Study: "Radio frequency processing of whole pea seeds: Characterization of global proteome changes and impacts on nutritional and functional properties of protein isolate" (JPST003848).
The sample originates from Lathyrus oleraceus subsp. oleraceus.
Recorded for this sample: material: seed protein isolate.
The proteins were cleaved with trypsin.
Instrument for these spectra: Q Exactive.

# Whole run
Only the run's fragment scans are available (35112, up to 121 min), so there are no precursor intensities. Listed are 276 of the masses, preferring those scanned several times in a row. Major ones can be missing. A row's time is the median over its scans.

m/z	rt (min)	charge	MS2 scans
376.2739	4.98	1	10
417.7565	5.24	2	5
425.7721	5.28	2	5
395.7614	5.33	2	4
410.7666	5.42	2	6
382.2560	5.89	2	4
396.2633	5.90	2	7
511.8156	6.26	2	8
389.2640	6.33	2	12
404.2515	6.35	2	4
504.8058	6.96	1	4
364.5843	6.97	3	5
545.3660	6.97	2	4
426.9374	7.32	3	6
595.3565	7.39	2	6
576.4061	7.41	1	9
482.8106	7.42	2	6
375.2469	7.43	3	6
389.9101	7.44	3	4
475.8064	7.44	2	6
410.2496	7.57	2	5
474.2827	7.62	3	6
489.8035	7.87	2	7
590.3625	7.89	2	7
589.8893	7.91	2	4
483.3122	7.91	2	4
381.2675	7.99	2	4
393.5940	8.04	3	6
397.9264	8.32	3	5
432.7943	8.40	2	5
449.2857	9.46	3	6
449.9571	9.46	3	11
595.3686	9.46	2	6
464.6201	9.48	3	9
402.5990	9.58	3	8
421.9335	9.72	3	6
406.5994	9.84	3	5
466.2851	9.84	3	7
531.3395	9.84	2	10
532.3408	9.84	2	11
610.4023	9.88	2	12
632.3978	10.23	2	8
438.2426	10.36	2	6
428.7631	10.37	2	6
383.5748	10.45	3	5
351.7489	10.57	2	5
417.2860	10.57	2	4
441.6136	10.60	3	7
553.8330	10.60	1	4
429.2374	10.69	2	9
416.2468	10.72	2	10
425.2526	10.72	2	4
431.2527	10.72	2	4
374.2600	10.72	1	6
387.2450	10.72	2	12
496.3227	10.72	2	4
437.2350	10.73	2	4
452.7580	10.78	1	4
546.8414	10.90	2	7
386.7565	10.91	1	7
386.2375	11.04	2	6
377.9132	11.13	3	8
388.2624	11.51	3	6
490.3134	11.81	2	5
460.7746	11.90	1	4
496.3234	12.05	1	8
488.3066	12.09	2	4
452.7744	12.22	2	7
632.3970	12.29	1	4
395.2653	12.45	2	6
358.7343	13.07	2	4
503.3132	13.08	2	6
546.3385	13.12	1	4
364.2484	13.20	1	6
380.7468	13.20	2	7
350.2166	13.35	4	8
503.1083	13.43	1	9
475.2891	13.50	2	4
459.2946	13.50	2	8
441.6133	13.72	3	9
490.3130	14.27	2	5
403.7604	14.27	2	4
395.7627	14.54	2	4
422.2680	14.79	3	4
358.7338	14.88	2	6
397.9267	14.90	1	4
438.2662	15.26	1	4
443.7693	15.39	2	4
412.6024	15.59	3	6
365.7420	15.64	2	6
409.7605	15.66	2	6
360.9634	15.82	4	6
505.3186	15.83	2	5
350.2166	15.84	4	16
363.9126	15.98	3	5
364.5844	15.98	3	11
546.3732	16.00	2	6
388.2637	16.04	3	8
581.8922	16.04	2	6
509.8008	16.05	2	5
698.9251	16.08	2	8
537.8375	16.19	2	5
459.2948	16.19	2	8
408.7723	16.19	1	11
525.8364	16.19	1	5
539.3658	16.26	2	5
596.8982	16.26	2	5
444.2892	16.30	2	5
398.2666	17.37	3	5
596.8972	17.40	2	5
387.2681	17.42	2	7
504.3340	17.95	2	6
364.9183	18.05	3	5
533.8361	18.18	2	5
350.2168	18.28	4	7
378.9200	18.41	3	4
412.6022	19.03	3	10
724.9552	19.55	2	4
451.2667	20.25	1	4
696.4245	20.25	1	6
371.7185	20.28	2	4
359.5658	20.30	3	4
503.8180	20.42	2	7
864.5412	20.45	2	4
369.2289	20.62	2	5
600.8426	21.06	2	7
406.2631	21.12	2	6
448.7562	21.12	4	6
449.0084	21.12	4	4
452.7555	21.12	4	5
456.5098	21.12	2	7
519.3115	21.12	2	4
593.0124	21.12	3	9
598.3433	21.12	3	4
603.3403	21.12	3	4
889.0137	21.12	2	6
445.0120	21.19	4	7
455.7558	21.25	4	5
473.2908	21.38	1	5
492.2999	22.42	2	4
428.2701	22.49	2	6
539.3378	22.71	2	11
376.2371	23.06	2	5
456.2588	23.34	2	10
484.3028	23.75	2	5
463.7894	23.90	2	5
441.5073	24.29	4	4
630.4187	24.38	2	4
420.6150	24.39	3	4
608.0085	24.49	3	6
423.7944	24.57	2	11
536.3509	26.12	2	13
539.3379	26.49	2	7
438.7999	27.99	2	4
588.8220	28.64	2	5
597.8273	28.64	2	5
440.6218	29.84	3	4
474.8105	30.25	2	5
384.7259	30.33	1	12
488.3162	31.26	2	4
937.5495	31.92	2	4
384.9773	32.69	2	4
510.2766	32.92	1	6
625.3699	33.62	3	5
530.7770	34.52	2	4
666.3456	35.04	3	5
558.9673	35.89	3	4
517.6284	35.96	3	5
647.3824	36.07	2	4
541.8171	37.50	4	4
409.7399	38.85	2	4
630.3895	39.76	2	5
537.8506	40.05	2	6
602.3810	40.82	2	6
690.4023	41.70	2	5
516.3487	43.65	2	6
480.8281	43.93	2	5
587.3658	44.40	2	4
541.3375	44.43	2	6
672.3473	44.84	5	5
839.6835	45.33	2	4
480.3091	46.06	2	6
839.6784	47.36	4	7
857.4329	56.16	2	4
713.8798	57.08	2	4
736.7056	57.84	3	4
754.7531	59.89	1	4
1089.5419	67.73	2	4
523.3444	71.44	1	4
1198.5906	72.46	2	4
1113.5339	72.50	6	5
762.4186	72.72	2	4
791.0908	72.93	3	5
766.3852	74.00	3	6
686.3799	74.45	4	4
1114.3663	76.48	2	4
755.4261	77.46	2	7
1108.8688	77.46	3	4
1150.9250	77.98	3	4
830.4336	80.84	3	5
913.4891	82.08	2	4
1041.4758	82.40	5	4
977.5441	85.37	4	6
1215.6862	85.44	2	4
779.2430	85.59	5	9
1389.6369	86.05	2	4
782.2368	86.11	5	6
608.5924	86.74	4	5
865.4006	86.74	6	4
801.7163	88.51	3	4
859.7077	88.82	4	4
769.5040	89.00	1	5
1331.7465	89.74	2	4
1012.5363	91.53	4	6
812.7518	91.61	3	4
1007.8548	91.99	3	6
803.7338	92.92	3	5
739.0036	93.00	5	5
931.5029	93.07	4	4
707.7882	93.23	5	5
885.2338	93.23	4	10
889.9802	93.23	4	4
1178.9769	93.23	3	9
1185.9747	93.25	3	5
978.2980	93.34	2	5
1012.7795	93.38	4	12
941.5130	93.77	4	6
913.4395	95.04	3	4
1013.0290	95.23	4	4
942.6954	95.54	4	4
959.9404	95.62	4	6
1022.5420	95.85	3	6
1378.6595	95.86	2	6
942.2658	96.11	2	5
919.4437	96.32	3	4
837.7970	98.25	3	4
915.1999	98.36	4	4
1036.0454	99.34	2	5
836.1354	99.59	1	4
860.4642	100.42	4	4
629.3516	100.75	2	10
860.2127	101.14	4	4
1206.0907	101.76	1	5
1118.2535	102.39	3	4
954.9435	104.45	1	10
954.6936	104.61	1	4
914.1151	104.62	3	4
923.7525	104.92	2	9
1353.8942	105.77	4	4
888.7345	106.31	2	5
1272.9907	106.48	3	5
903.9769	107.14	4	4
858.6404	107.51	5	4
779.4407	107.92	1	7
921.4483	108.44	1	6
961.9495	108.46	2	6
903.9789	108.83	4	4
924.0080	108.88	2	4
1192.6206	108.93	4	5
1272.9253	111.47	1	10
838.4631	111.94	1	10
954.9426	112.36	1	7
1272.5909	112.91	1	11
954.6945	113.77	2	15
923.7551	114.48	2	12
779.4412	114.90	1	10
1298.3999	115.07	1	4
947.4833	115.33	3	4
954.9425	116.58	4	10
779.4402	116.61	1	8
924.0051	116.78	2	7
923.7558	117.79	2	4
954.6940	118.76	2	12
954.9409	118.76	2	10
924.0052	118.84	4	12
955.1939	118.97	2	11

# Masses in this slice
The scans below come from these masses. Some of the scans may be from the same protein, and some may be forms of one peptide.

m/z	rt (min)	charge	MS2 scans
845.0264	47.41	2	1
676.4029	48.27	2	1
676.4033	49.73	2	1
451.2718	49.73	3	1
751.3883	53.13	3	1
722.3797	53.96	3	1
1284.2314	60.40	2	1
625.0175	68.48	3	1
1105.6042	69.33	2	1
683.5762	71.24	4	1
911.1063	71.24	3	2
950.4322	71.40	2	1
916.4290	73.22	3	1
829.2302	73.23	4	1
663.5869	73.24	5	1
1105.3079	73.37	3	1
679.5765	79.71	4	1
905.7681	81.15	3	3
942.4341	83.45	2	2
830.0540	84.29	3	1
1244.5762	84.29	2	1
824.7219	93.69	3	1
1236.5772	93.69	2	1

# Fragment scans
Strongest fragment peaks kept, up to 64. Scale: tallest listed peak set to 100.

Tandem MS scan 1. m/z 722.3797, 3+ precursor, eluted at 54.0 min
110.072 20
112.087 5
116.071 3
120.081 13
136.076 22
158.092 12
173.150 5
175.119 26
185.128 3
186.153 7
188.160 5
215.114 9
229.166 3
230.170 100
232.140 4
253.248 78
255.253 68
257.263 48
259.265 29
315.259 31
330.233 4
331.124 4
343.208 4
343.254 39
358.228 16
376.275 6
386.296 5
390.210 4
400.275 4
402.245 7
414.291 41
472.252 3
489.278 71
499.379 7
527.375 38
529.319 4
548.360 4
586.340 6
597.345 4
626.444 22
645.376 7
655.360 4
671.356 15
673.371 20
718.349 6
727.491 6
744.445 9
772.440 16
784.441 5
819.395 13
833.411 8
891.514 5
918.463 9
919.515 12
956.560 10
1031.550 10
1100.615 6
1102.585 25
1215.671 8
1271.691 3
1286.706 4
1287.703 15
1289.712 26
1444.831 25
Labelled peaks: {"110.07": "imm. H", "112.09": "imm. R-NH3", "120.08": "imm. F", "136.08": "imm. Y", "158.09": "y1-NH3", "175.12": "y1", "230.17": "whole tag", "315.26": "a1", "331.12": "GEGS internal", "343.25": "b1", "390.21": "y3", "400.28": "b2", "529.32": "b3", "586.34": "b4", "645.38": "a5", "655.36": "b5-H2O", "673.37": "b5", "744.45": "a6", "772.44": "b6", "833.41": "y7", "891.51": "a7", "919.52": "b7"}
Best candidate: (+229.16)-LGEGSVFYIHSNLESQR [99%]
Protein: Cupin type-1 domain-containing protein (KIW84_024656, A0A9D5BCZ9)

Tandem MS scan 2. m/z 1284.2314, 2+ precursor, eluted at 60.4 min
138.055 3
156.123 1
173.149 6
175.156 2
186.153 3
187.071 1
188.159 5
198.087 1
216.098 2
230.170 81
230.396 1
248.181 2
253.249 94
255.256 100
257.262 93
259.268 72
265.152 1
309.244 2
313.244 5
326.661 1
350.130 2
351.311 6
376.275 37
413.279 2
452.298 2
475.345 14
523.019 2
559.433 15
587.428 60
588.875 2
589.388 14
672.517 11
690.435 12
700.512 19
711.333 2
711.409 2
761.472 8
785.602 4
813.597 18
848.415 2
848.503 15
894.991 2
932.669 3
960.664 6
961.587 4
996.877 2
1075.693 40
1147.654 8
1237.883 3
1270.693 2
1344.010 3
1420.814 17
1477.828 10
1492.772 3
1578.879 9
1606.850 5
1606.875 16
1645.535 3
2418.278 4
Labelled peaks: {"230.17": "whole tag", "376.28": "y1", "475.35": "y2", "559.43": "a1", "587.43": "b1", "589.39": "y3", "672.52": "a2", "690.44": "y4", "700.51": "b2", "761.47": "y5", "785.60": "a3", "813.60": "b3", "848.50": "y6", "894.99": "b12-H2O++", "932.67": "a4", "960.66": "b4", "961.59": "y7", "1075.69": "b5", "1147.65": "y9", "1420.81": "b8", "1477.83": "b9", "1492.77": "y12", "1578.88": "a10", "1606.88": "b10"}
Best candidate: (+229.16)-K(+229.16)ILFDTEDGEISATNVK(+229.16) [99%]
Protein: Cupin type-1 domain-containing protein (KIW84_024656, A0A9D5BCZ9)

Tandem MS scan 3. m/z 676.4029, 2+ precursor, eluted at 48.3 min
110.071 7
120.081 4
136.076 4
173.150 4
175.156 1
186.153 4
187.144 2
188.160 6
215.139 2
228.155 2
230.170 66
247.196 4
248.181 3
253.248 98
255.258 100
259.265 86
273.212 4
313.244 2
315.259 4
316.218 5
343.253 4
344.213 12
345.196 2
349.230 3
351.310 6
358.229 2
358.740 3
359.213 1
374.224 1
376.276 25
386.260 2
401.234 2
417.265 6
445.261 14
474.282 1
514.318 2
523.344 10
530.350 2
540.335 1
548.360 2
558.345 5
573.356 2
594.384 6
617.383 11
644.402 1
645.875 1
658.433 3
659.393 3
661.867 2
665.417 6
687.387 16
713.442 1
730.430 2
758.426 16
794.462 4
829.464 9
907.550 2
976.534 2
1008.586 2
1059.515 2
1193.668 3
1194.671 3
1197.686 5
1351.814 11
Labelled peaks: {"120.08": "imm. F", "230.17": "whole tag", "316.22": "a1", "344.21": "b1", "376.28": "y1", "417.27": "a2", "445.26": "b2", "523.34": "y2", "530.35": "a3", "540.34": "b3-H2O", "558.35": "b3", "594.38": "y3", "659.39": "a4", "665.42": "y4", "687.39": "b4", "730.43": "a5", "758.43": "b5", "794.46": "y5", "829.46": "b6", "907.55": "y6", "976.53": "b7", "1008.59": "y7"}
Best candidate: (+229.16)-NTIQ(+0.98)AAFK(+229.16) [99%]
Protein: Cupin type-1 domain-containing protein (KIW84_024656, A0A9D5BCZ9)

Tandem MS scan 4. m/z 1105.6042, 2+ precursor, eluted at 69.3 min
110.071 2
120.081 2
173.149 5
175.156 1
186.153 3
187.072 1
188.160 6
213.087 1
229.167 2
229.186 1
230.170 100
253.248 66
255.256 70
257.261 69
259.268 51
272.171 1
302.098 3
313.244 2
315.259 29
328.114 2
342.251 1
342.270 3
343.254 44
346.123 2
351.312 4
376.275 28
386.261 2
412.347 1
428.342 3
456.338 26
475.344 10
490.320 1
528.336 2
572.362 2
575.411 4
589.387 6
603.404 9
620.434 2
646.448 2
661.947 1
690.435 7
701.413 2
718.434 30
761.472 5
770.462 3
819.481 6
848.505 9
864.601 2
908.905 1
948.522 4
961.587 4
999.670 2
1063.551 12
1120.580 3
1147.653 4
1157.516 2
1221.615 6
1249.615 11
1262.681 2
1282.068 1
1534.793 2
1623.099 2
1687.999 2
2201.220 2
Against scan 2, the neutral mass is about 357.25 Da lighter. Shared peaks include scan 2's y1, y2, y3, y4, y5, y6, y7 and y9. Moved by the same mass: scan 2's b2 to 343.25 (b1 here), b3 to 456.34 (b2 here), b4 to 603.40 (b3 here), b5 to 718.43 (b4 here), b8 to 1063.55 (b7 here).
Labelled peaks: {"120.08": "imm. F", "230.17": "whole tag", "302.10": "EDG internal", "315.26": "a1", "328.11": "DTE-H2O internal", "343.25": "b1", "346.12": "DTE internal", "376.28": "y1", "428.34": "a2", "456.34": "b2", "475.34": "y2", "572.36": "y3-NH3", "575.41": "a3", "589.39": "y3", "603.40": "b3", "690.44": "y4", "718.43": "b4", "761.47": "y5", "819.48": "b5", "848.51": "y6", "948.52": "b6", "961.59": "y7", "1063.55": "b7", "1120.58": "b8", "1147.65": "y9", "1221.62": "a9", "1249.62": "b9", "1262.68": "y10"}
Best candidate: (+229.16)-ILFDTEDGEISATNVK(+229.16) [99%]
Protein: Cupin type-1 domain-containing protein (KIW84_024656, A0A9D5BCZ9)

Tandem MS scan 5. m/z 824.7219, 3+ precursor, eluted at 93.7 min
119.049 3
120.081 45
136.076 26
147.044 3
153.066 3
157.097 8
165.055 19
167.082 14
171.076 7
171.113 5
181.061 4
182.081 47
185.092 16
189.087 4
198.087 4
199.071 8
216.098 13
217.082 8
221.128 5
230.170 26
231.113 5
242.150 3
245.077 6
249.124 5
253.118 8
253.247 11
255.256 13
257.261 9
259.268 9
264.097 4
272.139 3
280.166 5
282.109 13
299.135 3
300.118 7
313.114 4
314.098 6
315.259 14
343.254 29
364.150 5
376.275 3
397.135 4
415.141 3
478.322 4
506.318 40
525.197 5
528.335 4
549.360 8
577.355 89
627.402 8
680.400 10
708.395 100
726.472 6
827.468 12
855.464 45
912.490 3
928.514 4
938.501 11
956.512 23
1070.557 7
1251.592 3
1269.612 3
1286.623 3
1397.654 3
Labelled peaks: {"120.08": "imm. F", "136.08": "imm. Y", "157.10": "PS-CO internal", "167.08": "PS-H2O internal", "171.08": "ST-H2O internal", "171.11": "IG internal", "182.08": "y1", "185.09": "PS internal", "189.09": "ST internal", "198.09": "TN-H2O internal", "199.07": "TD-H2O internal", "216.10": "TN internal", "217.08": "TD internal", "221.13": "FT-CO internal", "230.17": "whole tag", "231.11": "FT-H2O internal", "242.15": "IGA internal", "245.08": "DE internal", "249.12": "FT internal", "253.12": "y2", "282.11": "DPS-H2O internal", "300.12": "DPS internal", "315.26": "a1", "343.25": "b1", "364.15": "TFD internal", "478.32": "a2", "506.32": "b2", "549.36": "a3", "577.36": "b3", "680.40": "a4", "708.40": "b4", "827.47": "a5", "855.46": "b5", "928.51": "a6", "938.50": "b6-H2O", "956.51": "b6", "1070.56": "b7", "1269.61": "b9-NH3", "1286.62": "b9", "1397.65": "b10-H2O"}
Best candidate: (+229.16)-IYAMFTNTDESTFDPSIGAY [99%]
Protein: Cupin type-1 domain-containing protein (KIW84_024656, A0A9D5BCZ9)

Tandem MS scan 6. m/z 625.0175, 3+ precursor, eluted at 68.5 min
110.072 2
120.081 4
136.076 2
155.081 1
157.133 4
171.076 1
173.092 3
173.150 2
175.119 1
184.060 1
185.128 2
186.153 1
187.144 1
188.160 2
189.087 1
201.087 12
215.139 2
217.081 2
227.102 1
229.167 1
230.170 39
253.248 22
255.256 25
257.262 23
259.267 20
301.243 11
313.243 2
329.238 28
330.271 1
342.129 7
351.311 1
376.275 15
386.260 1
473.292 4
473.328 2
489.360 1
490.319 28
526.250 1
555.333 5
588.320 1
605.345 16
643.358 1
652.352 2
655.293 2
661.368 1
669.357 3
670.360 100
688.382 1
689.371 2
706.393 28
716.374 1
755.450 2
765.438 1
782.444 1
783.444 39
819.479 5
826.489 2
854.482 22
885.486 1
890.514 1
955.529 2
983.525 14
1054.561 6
Labelled peaks: {"157.13": "LA-CO internal", "173.09": "AE-CO internal", "185.13": "LA internal", "187.14": "IT-CO internal", "189.09": "TD-CO internal", "201.09": "AE internal", "215.14": "IT internal", "217.08": "TD internal", "227.10": "PE internal", "230.17": "whole tag", "301.24": "a1", "329.24": "b1", "342.13": "PED internal", "376.28": "y1", "473.29": "y2-NH3", "490.32": "y2", "526.25": "PEDLA internal", "555.33": "b3", "588.32": "y3-NH3", "605.35": "y3", "652.35": "b4-H2O", "655.29": "PEDLAE internal", "670.36": "b4", "688.38": "y4-H2O", "689.37": "y4-NH3", "706.39": "y4", "755.45": "a5", "765.44": "b5-H2O", "783.44": "b5", "819.48": "y5", "826.49": "a6", "854.48": "b6", "890.51": "y6", "955.53": "a7", "983.53": "b7", "1054.56": "b8"}
Best candidate: (+229.16)-VPEDLAEAITDNK(+229.16) [99%]
Protein: Cupin type-1 domain-containing protein (KIW84_024656, A0A9D5BCZ9)

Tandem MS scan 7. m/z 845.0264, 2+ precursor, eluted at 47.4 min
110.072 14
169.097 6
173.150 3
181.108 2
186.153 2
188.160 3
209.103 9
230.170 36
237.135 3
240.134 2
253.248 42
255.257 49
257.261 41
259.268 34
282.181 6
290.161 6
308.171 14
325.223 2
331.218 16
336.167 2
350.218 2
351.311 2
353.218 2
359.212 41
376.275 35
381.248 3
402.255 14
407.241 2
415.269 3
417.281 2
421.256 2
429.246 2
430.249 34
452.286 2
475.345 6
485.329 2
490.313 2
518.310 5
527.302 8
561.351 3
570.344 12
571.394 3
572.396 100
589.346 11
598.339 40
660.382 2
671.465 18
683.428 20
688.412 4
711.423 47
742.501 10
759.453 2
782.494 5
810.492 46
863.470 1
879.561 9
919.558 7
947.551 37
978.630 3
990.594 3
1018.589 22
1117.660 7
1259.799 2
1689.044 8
Labelled peaks: {"110.07": "imm. H", "169.10": "AP internal", "181.11": "HA-CO internal", "209.10": "HA internal", "230.17": "whole tag", "237.14": "VH internal", "240.13": "APA internal", "282.18": "PAI internal", "308.17": "VHA internal", "331.22": "a1", "350.22": "IVH internal", "353.22": "APAI internal", "359.21": "b1", "376.28": "y1", "381.25": "PAIV internal", "402.26": "a2", "407.24": "VHAV internal", "421.26": "AIVH internal", "430.25": "b2", "475.35": "y2", "518.31": "PAIVH internal", "527.30": "b3", "570.34": "a4", "572.40": "y3", "589.35": "PAIVHA internal", "598.34": "b4", "671.47": "y4", "683.43": "a5", "711.42": "b5", "742.50": "y5", "782.49": "a6", "810.49": "b6", "879.56": "y6", "919.56": "a7", "947.55": "b7", "978.63": "y7", "990.59": "a8", "1018.59": "b8", "1117.66": "b9", "1259.80": "y10", "1689.04": "p"}
Best candidate: (+229.16)-EAPAIVHAVPVK(+229.16) [99%]
Protein: Cupin type-1 domain-containing protein (KIW84_024656, A0A9D5BCZ9)

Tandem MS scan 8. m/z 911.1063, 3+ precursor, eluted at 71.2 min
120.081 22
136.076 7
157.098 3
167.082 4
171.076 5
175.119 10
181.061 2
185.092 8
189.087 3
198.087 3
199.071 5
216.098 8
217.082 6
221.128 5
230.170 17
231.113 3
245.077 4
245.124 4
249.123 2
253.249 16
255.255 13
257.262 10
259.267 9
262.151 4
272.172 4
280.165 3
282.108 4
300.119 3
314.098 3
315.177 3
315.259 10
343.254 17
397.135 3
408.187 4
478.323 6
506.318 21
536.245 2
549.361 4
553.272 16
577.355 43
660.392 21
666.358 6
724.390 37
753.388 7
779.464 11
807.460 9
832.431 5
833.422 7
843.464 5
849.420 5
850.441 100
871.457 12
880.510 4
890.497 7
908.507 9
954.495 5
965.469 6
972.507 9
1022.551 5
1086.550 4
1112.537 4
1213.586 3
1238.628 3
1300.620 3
Relative to scan 5, the neutral mass is about 259.15 Da heavier. Recurring here: that scan's b1, b2 and b3.
Labelled peaks: {"120.08": "imm. F", "136.08": "imm. Y", "157.10": "PS-CO internal", "167.08": "PS-H2O internal", "171.08": "ST-H2O internal", "175.12": "y1", "185.09": "PS internal", "189.09": "ST internal", "198.09": "TN-H2O internal", "199.07": "TD-H2O internal", "216.10": "TN internal", "217.08": "TD internal", "221.13": "FT-CO internal", "230.17": "whole tag", "231.11": "FT-H2O internal", "245.08": "DE internal", "245.12": "y2-NH3", "249.12": "FT internal", "262.15": "y2", "282.11": "DPS-H2O internal", "300.12": "DPS internal", "315.26": "a1", "343.25": "b1", "408.19": "y3-NH3", "478.32": "a2", "506.32": "b2", "536.25": "y5-NH3", "549.36": "a3", "553.27": "y5", "577.36": "b3", "660.39": "b4-CH4SO", "666.36": "y6", "724.39": "b4", "753.39": "y7", "807.46": "b5-CH4SO", "832.43": "y8-H2O", "833.42": "y8-NH3", "843.46": "a5", "850.44": "y8", "871.46": "b5", "908.51": "b6-CH4SO", "954.50": "b6-H2O", "965.47": "y9", "972.51": "b6", "1022.55": "b7-CH4SO", "1086.55": "b7", "1112.54": "y10", "1213.59": "y11", "1238.63": "b9-CH4SO", "1300.62": "y12"}
Best candidate: (+229.16)-IYAM(+15.99)FTNTDESTFDPSIGAYSR [90%]
Protein: Cupin type-1 domain-containing protein (KIW84_024656, A0A9D5BCZ9)

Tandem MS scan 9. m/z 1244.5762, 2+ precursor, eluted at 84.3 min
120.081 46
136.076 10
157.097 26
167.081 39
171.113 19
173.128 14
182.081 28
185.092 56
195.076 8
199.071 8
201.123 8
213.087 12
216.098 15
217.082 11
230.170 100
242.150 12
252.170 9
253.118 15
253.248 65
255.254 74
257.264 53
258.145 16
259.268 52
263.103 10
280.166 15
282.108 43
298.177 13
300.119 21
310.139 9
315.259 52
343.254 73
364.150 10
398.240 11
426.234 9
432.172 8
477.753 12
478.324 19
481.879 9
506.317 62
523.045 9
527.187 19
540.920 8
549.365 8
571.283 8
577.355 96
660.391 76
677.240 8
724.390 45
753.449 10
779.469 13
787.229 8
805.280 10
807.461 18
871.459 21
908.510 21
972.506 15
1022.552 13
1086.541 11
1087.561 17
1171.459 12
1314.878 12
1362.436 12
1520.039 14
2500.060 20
Relative to scan 5, this peptide measures about 15.99 Da heavier. Recurring here: scan 5's b1, b2, b3, y1 and y2. Moved by the same mass: scan 5's b4 to 724.39, b5 to 871.46, b6 to 972.51, b7 to 1086.54.
Labelled peaks: {"120.08": "imm. F", "136.08": "imm. Y", "182.08": "y1", "230.17": "whole tag", "242.15": "IGA internal", "253.12": "y2", "258.15": "SIG internal", "280.17": "PSI-H2O internal", "282.11": "DPS-H2O internal", "298.18": "PSI internal", "300.12": "DPS internal", "310.14": "y3", "315.26": "a1", "343.25": "b1", "364.15": "TFD internal", "426.23": "PSIGA internal", "432.17": "TNTD internal", "478.32": "a2", "506.32": "b2", "549.37": "a3", "577.36": "b3", "660.39": "b4-CH4SO", "724.39": "b4", "807.46": "b5-CH4SO", "871.46": "b5", "908.51": "b6-CH4SO", "972.51": "b6", "1022.55": "b7-CH4SO", "1086.54": "b7"}
Best candidate: (+229.16)-IYAM(+15.99)FTNTDESTFDPSIGAY [99%]
Protein: Cupin type-1 domain-containing protein (KIW84_024656, A0A9D5BCZ9)

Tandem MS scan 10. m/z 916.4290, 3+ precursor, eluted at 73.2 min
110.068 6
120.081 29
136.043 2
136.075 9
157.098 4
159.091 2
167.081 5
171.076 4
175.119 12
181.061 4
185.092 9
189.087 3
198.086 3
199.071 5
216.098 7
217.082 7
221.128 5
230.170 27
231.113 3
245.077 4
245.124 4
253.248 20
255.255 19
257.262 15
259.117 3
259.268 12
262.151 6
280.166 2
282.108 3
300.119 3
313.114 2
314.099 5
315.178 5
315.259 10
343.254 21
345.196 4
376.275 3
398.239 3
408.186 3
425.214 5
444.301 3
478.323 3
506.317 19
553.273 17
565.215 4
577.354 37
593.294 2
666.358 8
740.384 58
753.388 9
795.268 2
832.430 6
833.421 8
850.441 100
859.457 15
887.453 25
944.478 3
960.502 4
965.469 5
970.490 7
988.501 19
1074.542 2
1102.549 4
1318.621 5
Compared with scan 8, this peptide measures about 15.97 Da heavier. Shared peaks include that scan's b3, y1, y2, y5, y6, y7, y8 and y9.
Labelled peaks: {"120.08": "imm. F", "136.08": "imm. Y", "157.10": "PS-CO internal", "167.08": "PS-H2O internal", "171.08": "ST-H2O internal", "175.12": "y1", "185.09": "PS internal", "189.09": "ST internal", "198.09": "TN-H2O internal", "199.07": "TD-H2O internal", "216.10": "TN internal", "217.08": "TD internal", "230.17": "whole tag", "245.08": "DE internal", "245.12": "y2-NH3", "262.15": "y2", "282.11": "DPS-H2O internal", "300.12": "DPS internal", "315.26": "a1", "343.25": "b1", "408.19": "y3-NH3", "425.21": "y3", "478.32": "a2", "506.32": "b2", "553.27": "y5", "577.35": "b3", "666.36": "y6", "740.38": "b4", "753.39": "y7", "832.43": "y8-H2O", "833.42": "y8-NH3", "850.44": "y8", "859.46": "a5", "887.45": "b5", "960.50": "a6", "965.47": "y9", "970.49": "b6-H2O", "988.50": "b6", "1074.54": "a7", "1102.55": "b7", "1318.62": "b9"}
Best candidate: (+229.16)-IYAM(+31.99)FTNTDESTFDPSIGAYSR [90%]
Protein: Cupin type-1 domain-containing protein (KIW84_024656, A0A9D5BCZ9)

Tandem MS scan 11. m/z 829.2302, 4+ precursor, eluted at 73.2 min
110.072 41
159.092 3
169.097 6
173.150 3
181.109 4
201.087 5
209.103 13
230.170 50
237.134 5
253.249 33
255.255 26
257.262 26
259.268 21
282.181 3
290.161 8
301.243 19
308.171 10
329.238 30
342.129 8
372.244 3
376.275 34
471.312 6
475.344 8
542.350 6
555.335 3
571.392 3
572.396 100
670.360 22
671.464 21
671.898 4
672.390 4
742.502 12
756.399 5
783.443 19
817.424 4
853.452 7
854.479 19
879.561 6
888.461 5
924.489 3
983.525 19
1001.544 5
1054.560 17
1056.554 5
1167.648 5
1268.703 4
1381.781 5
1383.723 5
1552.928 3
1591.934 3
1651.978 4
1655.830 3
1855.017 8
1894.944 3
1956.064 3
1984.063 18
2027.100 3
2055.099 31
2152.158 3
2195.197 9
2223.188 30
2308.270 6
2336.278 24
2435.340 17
Against scan 6, this peptide measures about 1440.86 Da heavier. Recurring here: scan 6's b1, b3, b4, b5, b6, b7, b8 and y1.
Labelled peaks: {"110.07": "imm. H", "169.10": "AP internal", "181.11": "HA-CO internal", "201.09": "AE internal", "209.10": "HA internal", "230.17": "whole tag", "237.13": "VH internal", "282.18": "PAI internal", "301.24": "a1", "308.17": "VHA internal", "329.24": "b1", "342.13": "PED internal", "376.28": "y1", "475.34": "y2", "555.34": "b3", "572.40": "y3", "670.36": "b4", "671.46": "y4", "672.39": "NK(+229.16)EA internal", "742.50": "y5", "783.44": "b5", "854.48": "b6", "879.56": "y6", "983.53": "b7", "1054.56": "b8", "1167.65": "b9", "1268.70": "b10", "1383.72": "b11", "1855.02": "b13", "1956.06": "a14", "1984.06": "b14", "2027.10": "a15", "2055.10": "b15", "2152.16": "b16", "2195.20": "a17", "2223.19": "b17", "2308.27": "a18", "2336.28": "b18", "2435.34": "b19"}
Best candidate: (+229.16)-VPEDLAEAITDNK(+229.16)EAPAIVHAVPVK(+229.16) [99%]
Protein: Cupin type-1 domain-containing protein (KIW84_024656, A0A9D5BCZ9)

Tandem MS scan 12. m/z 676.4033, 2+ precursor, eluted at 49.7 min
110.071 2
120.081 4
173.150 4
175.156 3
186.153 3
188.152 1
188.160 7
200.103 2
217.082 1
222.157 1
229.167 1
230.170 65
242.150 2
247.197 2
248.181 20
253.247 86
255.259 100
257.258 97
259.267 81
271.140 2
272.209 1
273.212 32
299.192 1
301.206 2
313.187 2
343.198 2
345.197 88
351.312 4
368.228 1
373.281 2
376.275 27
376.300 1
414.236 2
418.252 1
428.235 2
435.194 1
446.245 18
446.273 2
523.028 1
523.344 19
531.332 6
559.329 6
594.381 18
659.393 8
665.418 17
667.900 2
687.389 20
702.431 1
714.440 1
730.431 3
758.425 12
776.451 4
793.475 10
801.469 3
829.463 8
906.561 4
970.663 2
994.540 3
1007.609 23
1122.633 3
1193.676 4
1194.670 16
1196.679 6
Same precursor as scan 3. A modification may sit on another residue here, which would move the fragments between the two sites. The peaks in common include scan 3's b4, b5, b6, y1, y2, y3 and y4.
Labelled peaks: {"120.08": "imm. F", "230.17": "whole tag", "271.14": "QAA internal", "313.19": "IQA internal", "343.20": "TIQ internal", "345.20": "b1", "376.28": "y1", "414.24": "TIQA internal", "418.25": "a2", "428.24": "b2-H2O", "446.25": "b2", "523.34": "y2", "531.33": "a3", "559.33": "b3", "594.38": "y3", "659.39": "a4", "665.42": "y4", "687.39": "b4", "730.43": "a5", "758.43": "b5", "776.45": "y5-NH3", "793.48": "y5", "801.47": "a6", "829.46": "b6", "906.56": "y6", "1007.61": "y7"}
Best candidate: (+229.16)-N(+0.98)TIQAAFK(+229.16) [99%]
Protein: Cupin type-1 domain-containing protein (KIW84_024656, A0A9D5BCZ9)

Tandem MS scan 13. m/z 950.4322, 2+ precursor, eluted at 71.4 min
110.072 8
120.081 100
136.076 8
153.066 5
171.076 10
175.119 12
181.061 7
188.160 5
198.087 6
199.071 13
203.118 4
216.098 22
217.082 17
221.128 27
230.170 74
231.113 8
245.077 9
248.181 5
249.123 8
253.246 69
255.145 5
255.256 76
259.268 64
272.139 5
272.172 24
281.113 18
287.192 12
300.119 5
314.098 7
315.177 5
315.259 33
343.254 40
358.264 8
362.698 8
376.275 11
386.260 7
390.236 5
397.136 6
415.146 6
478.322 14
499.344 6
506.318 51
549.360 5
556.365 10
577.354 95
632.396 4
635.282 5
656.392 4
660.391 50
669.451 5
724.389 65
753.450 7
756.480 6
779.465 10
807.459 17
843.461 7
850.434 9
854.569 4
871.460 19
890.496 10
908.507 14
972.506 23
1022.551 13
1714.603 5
Compared with scan 9, this peptide measures about 588.29 Da lighter. Recurring here: that scan's b1, b2, b3, b4, b5 and b6.
Labelled peaks: {"120.08": "imm. F", "136.08": "imm. Y", "230.17": "whole tag", "281.11": "y2", "315.26": "a1", "343.25": "b1", "478.32": "a2", "506.32": "b2", "549.36": "a3", "577.35": "b3", "660.39": "b4-CH4SO", "724.39": "b4", "807.46": "b5-CH4SO", "843.46": "a5", "871.46": "b5", "908.51": "b6-CH4SO", "972.51": "b6", "1022.55": "b7-CH4SO"}
Best candidate: (+229.16)-IYAM(+15.99)FTNTDESTFD [99%]
Protein: Cupin type-1 domain-containing protein (KIW84_024656, A0A9D5BCZ9)

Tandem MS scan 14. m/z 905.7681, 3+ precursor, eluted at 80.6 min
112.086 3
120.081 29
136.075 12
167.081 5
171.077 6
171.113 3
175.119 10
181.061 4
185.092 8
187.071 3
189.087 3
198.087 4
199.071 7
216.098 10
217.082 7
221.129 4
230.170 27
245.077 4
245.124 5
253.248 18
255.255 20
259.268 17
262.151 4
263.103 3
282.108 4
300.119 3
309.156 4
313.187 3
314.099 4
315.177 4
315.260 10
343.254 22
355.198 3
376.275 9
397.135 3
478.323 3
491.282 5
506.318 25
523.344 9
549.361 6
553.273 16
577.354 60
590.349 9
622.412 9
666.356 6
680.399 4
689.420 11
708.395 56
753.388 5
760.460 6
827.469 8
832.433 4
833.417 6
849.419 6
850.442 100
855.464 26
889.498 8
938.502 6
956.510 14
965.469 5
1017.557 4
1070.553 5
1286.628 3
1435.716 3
Against scan 8, this peptide measures about 16.01 Da lighter. Shared peaks include scan 8's b3, y1, y2, y5, y6, y7, y8 and y9. Shifted by that mass: scan 8's b6 to 956.51, b7 to 1070.55.
Labelled peaks: {"112.09": "imm. R-NH3", "120.08": "imm. F", "136.08": "imm. Y", "167.08": "PS-H2O internal", "171.08": "ST-H2O internal", "171.11": "IG internal", "175.12": "y1", "185.09": "PS internal", "189.09": "ST internal", "198.09": "TN-H2O internal", "199.07": "TD-H2O internal", "216.10": "TN internal", "217.08": "TD internal", "230.17": "whole tag", "245.08": "DE internal", "245.12": "y2-NH3", "262.15": "y2", "263.10": "FD internal", "282.11": "DPS-H2O internal", "300.12": "DPS internal", "315.26": "a1", "343.25": "b1", "355.20": "PSIG internal", "478.32": "a2", "506.32": "b2", "549.36": "a3", "553.27": "y5", "577.35": "b3", "666.36": "y6", "680.40": "a4", "708.40": "b4", "753.39": "y7", "827.47": "a5", "832.43": "y8-H2O", "833.42": "y8-NH3", "850.44": "y8", "855.46": "b5", "938.50": "b6-H2O", "956.51": "b6", "965.47": "y9", "1070.55": "b7", "1286.63": "b9"}
Best candidate: (+229.16)-IYAMFTNTDESTFDPSIGAYSR [99%]
Protein: Cupin type-1 domain-containing protein (KIW84_024656, A0A9D5BCZ9)

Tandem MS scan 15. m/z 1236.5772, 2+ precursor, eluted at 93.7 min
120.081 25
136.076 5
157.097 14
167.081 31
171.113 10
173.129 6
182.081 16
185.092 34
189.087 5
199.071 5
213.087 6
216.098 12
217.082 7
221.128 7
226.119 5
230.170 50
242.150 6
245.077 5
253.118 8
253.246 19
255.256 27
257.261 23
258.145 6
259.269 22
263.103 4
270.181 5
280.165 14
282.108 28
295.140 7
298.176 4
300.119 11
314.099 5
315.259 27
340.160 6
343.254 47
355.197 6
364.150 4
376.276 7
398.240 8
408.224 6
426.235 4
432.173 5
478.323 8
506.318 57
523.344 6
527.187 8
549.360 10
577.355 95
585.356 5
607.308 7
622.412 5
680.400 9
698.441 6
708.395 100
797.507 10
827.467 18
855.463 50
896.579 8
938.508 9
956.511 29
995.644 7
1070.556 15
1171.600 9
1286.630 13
Same neutral mass as scan 5, at another charge and at about the same time. The peaks in common include scan 5's b3, b4, b5, b6, b7, b9, y1 and y2.
Labelled peaks: {"120.08": "imm. F", "136.08": "imm. Y", "157.10": "PS-CO internal", "167.08": "PS-H2O internal", "171.11": "IG internal", "182.08": "y1", "185.09": "PS internal", "189.09": "ST internal", "199.07": "TD-H2O internal", "213.09": "DP internal", "216.10": "TN internal", "217.08": "TD internal", "230.17": "whole tag", "242.15": "IGA internal", "245.08": "DE internal", "253.12": "y2", "258.15": "SIG internal", "263.10": "FD internal", "280.17": "PSI-H2O internal", "282.11": "DPS-H2O internal", "298.18": "PSI internal", "300.12": "DPS internal", "315.26": "a1", "343.25": "b1", "355.20": "PSIG internal", "364.15": "TFD internal", "426.24": "PSIGA internal", "432.17": "TNTD internal", "478.32": "a2", "506.32": "b2", "549.36": "a3", "577.36": "b3", "607.31": "y6", "680.40": "a4", "708.40": "b4", "827.47": "a5", "855.46": "b5", "938.51": "b6-H2O", "956.51": "b6", "1070.56": "b7", "1171.60": "b8", "1286.63": "b9"}
Best candidate: (+229.16)-IYAMFTNTDESTFDPSIGAY [99%]
Protein: Cupin type-1 domain-containing protein (KIW84_024656, A0A9D5BCZ9)

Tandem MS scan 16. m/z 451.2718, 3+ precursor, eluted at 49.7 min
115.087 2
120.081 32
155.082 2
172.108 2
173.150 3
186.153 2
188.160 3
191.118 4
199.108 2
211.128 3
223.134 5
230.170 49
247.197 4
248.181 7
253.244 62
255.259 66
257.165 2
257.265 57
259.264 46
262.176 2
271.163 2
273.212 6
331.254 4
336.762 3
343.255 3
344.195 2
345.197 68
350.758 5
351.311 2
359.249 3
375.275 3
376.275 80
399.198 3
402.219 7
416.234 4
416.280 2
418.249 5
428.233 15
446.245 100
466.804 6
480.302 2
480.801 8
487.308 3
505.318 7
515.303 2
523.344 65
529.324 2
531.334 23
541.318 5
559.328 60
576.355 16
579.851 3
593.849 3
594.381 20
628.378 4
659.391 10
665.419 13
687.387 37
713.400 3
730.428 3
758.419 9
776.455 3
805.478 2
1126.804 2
Same neutral mass as scan 12, at another charge and at about the same time. The peaks in common include that scan's b2, b3, b4, b5, y1, y2, y3 and y4.
Labelled peaks: {"120.08": "imm. F", "230.17": "whole tag", "262.18": "y2++", "345.20": "b1", "359.25": "y1-NH3", "376.28": "y1", "418.25": "a2", "428.23": "b2-H2O", "446.25": "b2", "523.34": "y2", "531.33": "a3", "541.32": "b3-H2O", "559.33": "b3", "594.38": "y3", "659.39": "a4", "665.42": "y4", "687.39": "b4", "730.43": "a5", "758.42": "b5", "776.46": "y5-NH3"}
Best candidate: (+229.16)-N(+0.98)TIQAAFK(+229.16) [99%]
Protein: Cupin type-1 domain-containing protein (KIW84_024656, A0A9D5BCZ9)

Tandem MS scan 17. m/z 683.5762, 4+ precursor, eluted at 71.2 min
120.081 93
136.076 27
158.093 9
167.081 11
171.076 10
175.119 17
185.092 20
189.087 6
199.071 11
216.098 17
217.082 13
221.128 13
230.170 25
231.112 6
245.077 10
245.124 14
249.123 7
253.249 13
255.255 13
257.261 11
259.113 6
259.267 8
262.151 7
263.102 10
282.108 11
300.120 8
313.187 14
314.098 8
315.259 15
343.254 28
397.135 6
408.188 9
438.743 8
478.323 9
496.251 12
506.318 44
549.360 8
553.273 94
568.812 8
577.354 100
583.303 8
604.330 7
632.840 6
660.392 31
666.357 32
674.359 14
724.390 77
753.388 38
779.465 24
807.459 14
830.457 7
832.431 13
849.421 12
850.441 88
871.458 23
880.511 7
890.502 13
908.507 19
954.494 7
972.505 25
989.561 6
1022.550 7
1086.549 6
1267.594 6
Same neutral mass as scan 8, in a different charge state and at about the same time. The peaks in common include that scan's b6, b7, y1, y2, y5, y6, y7 and y8.
Labelled peaks: {"120.08": "imm. F", "136.08": "imm. Y", "158.09": "y1-NH3", "167.08": "PS-H2O internal", "171.08": "ST-H2O internal", "175.12": "y1", "185.09": "PS internal", "189.09": "ST internal", "199.07": "TD-H2O internal", "216.10": "TN internal", "217.08": "TD internal", "221.13": "FT-CO internal", "230.17": "whole tag", "231.11": "FT-H2O internal", "245.08": "DE internal", "245.12": "y2-NH3", "249.12": "FT internal", "262.15": "y2", "263.10": "FD internal", "282.11": "DPS-H2O internal", "300.12": "DPS internal", "315.26": "a1", "343.25": "b1", "408.19": "y3-NH3", "478.32": "a2", "496.25": "y4", "506.32": "b2", "549.36": "a3", "553.27": "y5", "577.35": "b3", "660.39": "b4-CH4SO", "666.36": "y6", "724.39": "b4", "753.39": "y7", "807.46": "b5-CH4SO", "832.43": "y8-H2O", "850.44": "y8", "871.46": "b5", "908.51": "b6-CH4SO", "954.49": "b6-H2O", "972.51": "b6", "1022.55": "b7-CH4SO", "1086.55": "b7"}
Best candidate: (+229.16)-IYAM(+15.99)FTNTDESTFDPSIGAYSR [99%]
Protein: Cupin type-1 domain-containing protein (KIW84_024656, A0A9D5BCZ9)

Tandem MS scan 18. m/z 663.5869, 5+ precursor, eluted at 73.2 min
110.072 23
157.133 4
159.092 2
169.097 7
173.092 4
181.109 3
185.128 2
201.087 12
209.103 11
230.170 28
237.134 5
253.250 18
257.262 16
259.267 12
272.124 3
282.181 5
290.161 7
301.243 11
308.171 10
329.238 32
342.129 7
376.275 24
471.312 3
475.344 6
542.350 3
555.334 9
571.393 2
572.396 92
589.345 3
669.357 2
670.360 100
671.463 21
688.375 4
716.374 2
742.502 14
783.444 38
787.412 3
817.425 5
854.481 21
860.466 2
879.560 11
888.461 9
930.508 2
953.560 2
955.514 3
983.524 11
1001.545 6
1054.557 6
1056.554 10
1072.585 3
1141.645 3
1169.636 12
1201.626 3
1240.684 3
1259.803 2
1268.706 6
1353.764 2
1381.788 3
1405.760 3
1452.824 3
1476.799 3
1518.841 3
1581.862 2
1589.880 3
The same neutral mass as scan 11, at another charge and at about the same time. The peaks in common include that scan's b7, b8, y1, y2, y3, y4, y5 and y6.
Labelled peaks: {"110.07": "imm. H", "157.13": "LA-CO internal", "169.10": "AP internal", "173.09": "AE-CO internal", "181.11": "HA-CO internal", "185.13": "LA internal", "201.09": "AE internal", "209.10": "HA internal", "230.17": "whole tag", "237.13": "VH internal", "272.12": "AEA internal", "282.18": "PAI internal", "301.24": "a1", "308.17": "VHA internal", "329.24": "b1", "342.13": "PED internal", "376.28": "y1", "475.34": "y2", "555.33": "b3", "572.40": "y3", "589.35": "PAIVHA internal", "670.36": "b4", "671.46": "y4", "716.37": "DNK(+229.16)E internal", "742.50": "y5", "783.44": "b5", "854.48": "b6", "879.56": "y6", "983.52": "b7", "1054.56": "b8", "1259.80": "y10"}
Best candidate: (+229.16)-VPEDLAEAITDNK(+229.16)EAPAIVHAVPVK(+229.16) [99%]
Protein: Cupin type-1 domain-containing protein (KIW84_024656, A0A9D5BCZ9)

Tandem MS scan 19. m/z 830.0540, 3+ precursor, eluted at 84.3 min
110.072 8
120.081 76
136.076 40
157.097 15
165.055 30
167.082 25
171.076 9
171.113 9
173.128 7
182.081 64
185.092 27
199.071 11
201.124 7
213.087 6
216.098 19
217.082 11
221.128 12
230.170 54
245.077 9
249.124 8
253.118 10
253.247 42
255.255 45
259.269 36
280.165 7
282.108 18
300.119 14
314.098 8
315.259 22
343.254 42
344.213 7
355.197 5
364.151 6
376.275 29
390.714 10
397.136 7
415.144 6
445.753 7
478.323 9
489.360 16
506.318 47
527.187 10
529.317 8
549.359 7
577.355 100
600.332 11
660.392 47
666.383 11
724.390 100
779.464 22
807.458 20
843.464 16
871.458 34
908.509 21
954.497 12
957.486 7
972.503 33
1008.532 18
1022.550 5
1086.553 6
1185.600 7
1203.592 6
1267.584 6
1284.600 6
Same neutral mass as scan 9, in a different charge state and at about the same time. Recurring here: that scan's b2, b3, b4, b5, b6, b7, y1 and y2.
Labelled peaks: {"120.08": "imm. F", "136.08": "imm. Y", "157.10": "PS-CO internal", "167.08": "PS-H2O internal", "171.11": "IG internal", "173.13": "SI-CO internal", "182.08": "y1", "185.09": "PS internal", "199.07": "TD-H2O internal", "201.12": "SI internal", "213.09": "DP internal", "216.10": "TN internal", "217.08": "TD internal", "221.13": "FT-CO internal", "230.17": "whole tag", "245.08": "DE internal", "249.12": "FT internal", "253.12": "y2", "282.11": "DPS-H2O internal", "300.12": "DPS internal", "315.26": "a1", "343.25": "b1", "355.20": "PSIG internal", "364.15": "TFD internal", "478.32": "a2", "506.32": "b2", "549.36": "a3", "577.36": "b3", "660.39": "b4-CH4SO", "724.39": "b4", "807.46": "b5-CH4SO", "843.46": "a5", "871.46": "b5", "908.51": "b6-CH4SO", "954.50": "b6-H2O", "972.50": "b6", "1022.55": "b7-CH4SO", "1086.55": "b7"}
Best candidate: (+229.16)-IYAM(+15.99)FTNTDESTFDPSIGAY [90%]
Protein: Cupin type-1 domain-containing protein (KIW84_024656, A0A9D5BCZ9)

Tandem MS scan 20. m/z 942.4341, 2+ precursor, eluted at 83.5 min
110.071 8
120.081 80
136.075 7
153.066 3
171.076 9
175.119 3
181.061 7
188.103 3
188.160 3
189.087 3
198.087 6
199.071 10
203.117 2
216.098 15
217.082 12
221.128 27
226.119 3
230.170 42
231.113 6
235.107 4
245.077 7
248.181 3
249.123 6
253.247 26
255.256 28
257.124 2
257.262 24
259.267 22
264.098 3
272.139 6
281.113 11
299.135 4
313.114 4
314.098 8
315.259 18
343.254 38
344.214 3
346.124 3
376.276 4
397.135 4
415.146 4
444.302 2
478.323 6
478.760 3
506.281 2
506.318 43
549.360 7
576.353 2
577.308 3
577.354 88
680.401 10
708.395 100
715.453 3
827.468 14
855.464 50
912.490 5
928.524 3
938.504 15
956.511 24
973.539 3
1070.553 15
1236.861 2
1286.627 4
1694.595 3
Compared with scan 13, the neutral mass is about 16.00 Da lighter. Recurring here: scan 13's b1, b2, b3 and y2. Moved by the same mass: that scan's b4 to 708.40, b5 to 855.46, b6 to 956.51.
Labelled peaks: {"120.08": "imm. F", "136.08": "imm. Y", "171.08": "ST-H2O internal", "188.10": "TN-CO internal", "189.09": "ST internal", "198.09": "TN-H2O internal", "199.07": "TD-H2O internal", "216.10": "TN internal", "217.08": "TD internal", "221.13": "FT-CO internal", "230.17": "whole tag", "231.11": "FT-H2O internal", "235.11": "YA internal", "245.08": "DE internal", "249.12": "FT internal", "281.11": "y2", "315.26": "a1", "343.25": "b1", "346.12": "TDE internal", "478.32": "a2", "506.32": "b2", "549.36": "a3", "577.35": "b3", "680.40": "a4", "708.40": "b4", "827.47": "a5", "855.46": "b5", "938.50": "b6-H2O", "956.51": "b6", "1070.55": "b7", "1286.63": "b9"}
Best candidate: (+229.16)-IYAMFTNTDESTFD [99%]
Protein: Cupin type-1 domain-containing protein (KIW84_024656, A0A9D5BCZ9)

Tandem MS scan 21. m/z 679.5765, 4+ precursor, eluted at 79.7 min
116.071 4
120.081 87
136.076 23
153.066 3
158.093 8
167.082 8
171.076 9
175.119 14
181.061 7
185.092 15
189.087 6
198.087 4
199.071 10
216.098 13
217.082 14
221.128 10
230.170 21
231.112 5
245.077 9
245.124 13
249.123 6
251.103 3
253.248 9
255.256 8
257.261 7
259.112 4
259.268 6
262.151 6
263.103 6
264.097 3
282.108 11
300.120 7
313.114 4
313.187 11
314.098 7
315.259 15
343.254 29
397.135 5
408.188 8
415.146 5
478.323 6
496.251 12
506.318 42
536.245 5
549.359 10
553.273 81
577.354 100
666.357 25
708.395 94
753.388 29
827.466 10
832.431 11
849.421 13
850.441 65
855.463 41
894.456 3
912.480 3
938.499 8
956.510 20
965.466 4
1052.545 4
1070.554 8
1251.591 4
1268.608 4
The same neutral mass as scan 14, in a different charge state. The peaks in common include scan 14's b7, y1, y2, y5, y6, y7, y8 and y9.
Labelled peaks: {"120.08": "imm. F", "136.08": "imm. Y", "158.09": "y1-NH3", "167.08": "PS-H2O internal", "171.08": "ST-H2O internal", "175.12": "y1", "185.09": "PS internal", "189.09": "ST internal", "198.09": "TN-H2O internal", "199.07": "TD-H2O internal", "216.10": "TN internal", "217.08": "TD internal", "221.13": "FT-CO internal", "230.17": "whole tag", "231.11": "FT-H2O internal", "245.08": "DE internal", "245.12": "y2-NH3", "249.12": "FT internal", "251.10": "YS internal", "262.15": "y2", "263.10": "FD internal", "282.11": "DPS-H2O internal", "300.12": "DPS internal", "315.26": "a1", "343.25": "b1", "408.19": "y3-NH3", "478.32": "a2", "496.25": "y4", "506.32": "b2", "536.25": "y5-NH3", "549.36": "a3", "553.27": "y5", "577.35": "b3", "666.36": "y6", "708.40": "b4", "753.39": "y7", "827.47": "a5", "832.43": "y8-H2O", "850.44": "y8", "855.46": "b5", "938.50": "b6-H2O", "956.51": "b6", "965.47": "y9", "1052.55": "b7-H2O", "1070.55": "b7", "1268.61": "b9-H2O"}
Best candidate: (+229.16)-IYAMFTNTDESTFDPSIGAYSR [99%]
Protein: Cupin type-1 domain-containing protein (KIW84_024656, A0A9D5BCZ9)

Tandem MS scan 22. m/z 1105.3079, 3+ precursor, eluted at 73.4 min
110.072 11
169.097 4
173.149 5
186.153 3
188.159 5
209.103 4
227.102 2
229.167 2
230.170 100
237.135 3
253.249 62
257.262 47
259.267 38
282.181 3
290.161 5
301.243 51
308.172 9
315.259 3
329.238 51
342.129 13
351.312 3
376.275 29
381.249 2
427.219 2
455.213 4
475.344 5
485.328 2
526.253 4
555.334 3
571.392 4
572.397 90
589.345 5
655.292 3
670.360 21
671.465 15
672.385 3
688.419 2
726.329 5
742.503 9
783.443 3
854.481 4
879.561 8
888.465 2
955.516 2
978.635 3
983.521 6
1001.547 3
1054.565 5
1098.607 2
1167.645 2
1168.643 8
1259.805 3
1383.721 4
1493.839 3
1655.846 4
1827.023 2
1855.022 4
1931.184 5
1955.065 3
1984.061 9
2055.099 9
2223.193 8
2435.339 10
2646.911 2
The same neutral mass as scan 18, in a different charge state and at about the same time. Shared peaks include that scan's b8, y1, y2, y3, y4, y5, y6 and y10.
Labelled peaks: {"110.07": "imm. H", "169.10": "AP internal", "209.10": "HA internal", "227.10": "PE internal", "230.17": "whole tag", "237.14": "VH internal", "282.18": "PAI internal", "301.24": "a1", "308.17": "VHA internal", "329.24": "b1", "342.13": "PED internal", "376.28": "y1", "381.25": "PAIV internal", "455.21": "PEDL internal", "475.34": "y2", "526.25": "PEDLA internal", "555.33": "b3", "572.40": "y3", "589.35": "PAIVHA internal", "655.29": "PEDLAE internal", "670.36": "b4", "671.47": "y4", "672.39": "NK(+229.16)EA internal", "742.50": "y5", "783.44": "b5", "854.48": "b6", "879.56": "y6", "978.64": "y7", "983.52": "b7", "1054.57": "b8", "1167.65": "b9", "1168.64": "b18++", "1259.81": "y10", "1383.72": "b11", "1827.02": "a13", "1855.02": "b13", "1931.18": "y14", "1984.06": "b14", "2055.10": "b15", "2223.19": "b17", "2435.34": "b19"}
Best candidate: (+229.16)-VPEDLAEAITDNK(+229.16)EAPAIVHAVPVK(+229.16) [99%]
Protein: Cupin type-1 domain-containing protein (KIW84_024656, A0A9D5BCZ9)

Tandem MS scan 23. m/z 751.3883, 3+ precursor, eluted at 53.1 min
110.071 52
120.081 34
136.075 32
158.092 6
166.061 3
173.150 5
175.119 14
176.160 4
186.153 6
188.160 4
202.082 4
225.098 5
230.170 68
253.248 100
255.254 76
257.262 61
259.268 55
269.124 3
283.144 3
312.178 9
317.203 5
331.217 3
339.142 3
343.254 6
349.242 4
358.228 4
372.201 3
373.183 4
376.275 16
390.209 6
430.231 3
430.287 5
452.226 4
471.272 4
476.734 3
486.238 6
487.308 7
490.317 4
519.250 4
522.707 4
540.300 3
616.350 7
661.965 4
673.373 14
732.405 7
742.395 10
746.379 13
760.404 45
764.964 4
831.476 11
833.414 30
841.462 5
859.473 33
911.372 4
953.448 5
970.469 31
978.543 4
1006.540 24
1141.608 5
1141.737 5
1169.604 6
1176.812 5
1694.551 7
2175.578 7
Against scan 1, this peptide measures about 87.03 Da heavier. Recurring here: that scan's y1, y3 and y7. Shifted by that mass: that scan's b1 to 430.29 (b2 here), b2 to 487.31 (b3 here), b3 to 616.35 (b4 here), b4 to 673.37 (b5 here), b5 to 760.40 (b6 here).
Labelled peaks: {"110.07": "imm. H", "120.08": "imm. F", "136.08": "imm. Y", "158.09": "y1-NH3", "175.12": "y1", "202.08": "SN internal", "225.10": "HS internal", "230.17": "whole tag", "317.20": "b1", "339.14": "HSN internal", "372.20": "y3-H2O", "373.18": "y3-NH3", "390.21": "y3", "430.29": "b2", "452.23": "IHSN internal", "476.73": "y8-H2O++", "487.31": "b3", "519.25": "y4", "616.35": "b4", "673.37": "b5", "732.41": "a6", "742.40": "b6-H2O", "746.38": "y6", "760.40": "b6", "831.48": "a7", "833.41": "y7", "841.46": "b7-H2O", "859.47": "b7", "953.45": "y8-NH3", "970.47": "y8", "978.54": "a8", "1006.54": "b8", "1141.61": "a9", "1169.60": "b9"}
Best candidate: (+229.16)-SLGEGSVFYIHSNLESQR [99%]
Protein: Cupin type-1 domain-containing protein (KIW84_024656, A0A9D5BCZ9)

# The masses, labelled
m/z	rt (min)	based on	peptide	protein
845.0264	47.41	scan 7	(+229.16)-EAPAIVHAVPVK(+229.16)	Cupin type-1 domain-containing protein (A0A9D5BCZ9)
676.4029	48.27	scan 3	(+229.16)-NTIQ(+0.98)AAFK(+229.16)	Cupin type-1 domain-containing protein (A0A9D5BCZ9)
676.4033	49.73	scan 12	(+229.16)-N(+0.98)TIQAAFK(+229.16)	Cupin type-1 domain-containing protein (A0A9D5BCZ9)
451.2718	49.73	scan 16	(+229.16)-N(+0.98)TIQAAFK(+229.16)	Cupin type-1 domain-containing protein (A0A9D5BCZ9)
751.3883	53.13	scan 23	(+229.16)-SLGEGSVFYIHSNLESQR	Cupin type-1 domain-containing protein (A0A9D5BCZ9)
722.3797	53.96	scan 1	(+229.16)-LGEGSVFYIHSNLESQR	Cupin type-1 domain-containing protein (A0A9D5BCZ9)
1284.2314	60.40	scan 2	(+229.16)-K(+229.16)ILFDTEDGEISATNVK(+229.16)	Cupin type-1 domain-containing protein (A0A9D5BCZ9)
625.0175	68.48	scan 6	(+229.16)-VPEDLAEAITDNK(+229.16)	Cupin type-1 domain-containing protein (A0A9D5BCZ9)
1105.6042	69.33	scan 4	(+229.16)-ILFDTEDGEISATNVK(+229.16)	Cupin type-1 domain-containing protein (A0A9D5BCZ9)
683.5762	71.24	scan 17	(+229.16)-IYAM(+15.99)FTNTDESTFDPSIGAYSR	Cupin type-1 domain-containing protein (A0A9D5BCZ9)
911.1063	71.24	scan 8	(+229.16)-IYAM(+15.99)FTNTDESTFDPSIGAYSR	Cupin type-1 domain-containing protein (A0A9D5BCZ9)
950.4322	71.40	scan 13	(+229.16)-IYAM(+15.99)FTNTDESTFD	Cupin type-1 domain-containing protein (A0A9D5BCZ9)
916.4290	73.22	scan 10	(+229.16)-IYAM(+31.99)FTNTDESTFDPSIGAYSR	Cupin type-1 domain-containing protein (A0A9D5BCZ9)
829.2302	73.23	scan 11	(+229.16)-VPEDLAEAITDNK(+229.16)EAPAIVHAVPVK(+229.16)	Cupin type-1 domain-containing protein (A0A9D5BCZ9)
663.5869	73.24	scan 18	(+229.16)-VPEDLAEAITDNK(+229.16)EAPAIVHAVPVK(+229.16)	Cupin type-1 domain-containing protein (A0A9D5BCZ9)
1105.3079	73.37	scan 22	(+229.16)-VPEDLAEAITDNK(+229.16)EAPAIVHAVPVK(+229.16)	Cupin type-1 domain-containing protein (A0A9D5BCZ9)
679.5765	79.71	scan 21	(+229.16)-IYAMFTNTDESTFDPSIGAYSR	Cupin type-1 domain-containing protein (A0A9D5BCZ9)
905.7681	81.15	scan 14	(+229.16)-IYAMFTNTDESTFDPSIGAYSR	Cupin type-1 domain-containing protein (A0A9D5BCZ9)
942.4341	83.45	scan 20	(+229.16)-IYAMFTNTDESTFD	Cupin type-1 domain-containing protein (A0A9D5BCZ9)
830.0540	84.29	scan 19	(+229.16)-IYAM(+15.99)FTNTDESTFDPSIGAY	Cupin type-1 domain-containing protein (A0A9D5BCZ9)
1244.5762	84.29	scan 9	(+229.16)-IYAM(+15.99)FTNTDESTFDPSIGAY	Cupin type-1 domain-containing protein (A0A9D5BCZ9)
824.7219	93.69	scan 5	(+229.16)-IYAMFTNTDESTFDPSIGAY	Cupin type-1 domain-containing protein (A0A9D5BCZ9)
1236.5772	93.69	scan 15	(+229.16)-IYAMFTNTDESTFDPSIGAY	Cupin type-1 domain-containing protein (A0A9D5BCZ9)

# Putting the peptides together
- Scans 1, 2, 3, 4, 5, 6, 7, 8, 9, 10, 11, 12, 13, 14, 15, 16, 17, 18, 19, 20, 21, 22 and 23: 11 peptides of Cupin type-1 domain-containing protein (KIW84_024656, A0A9D5BCZ9). These scans cover residues 53-69, 130-147, 152-173 and 184-216 of its 822 residues.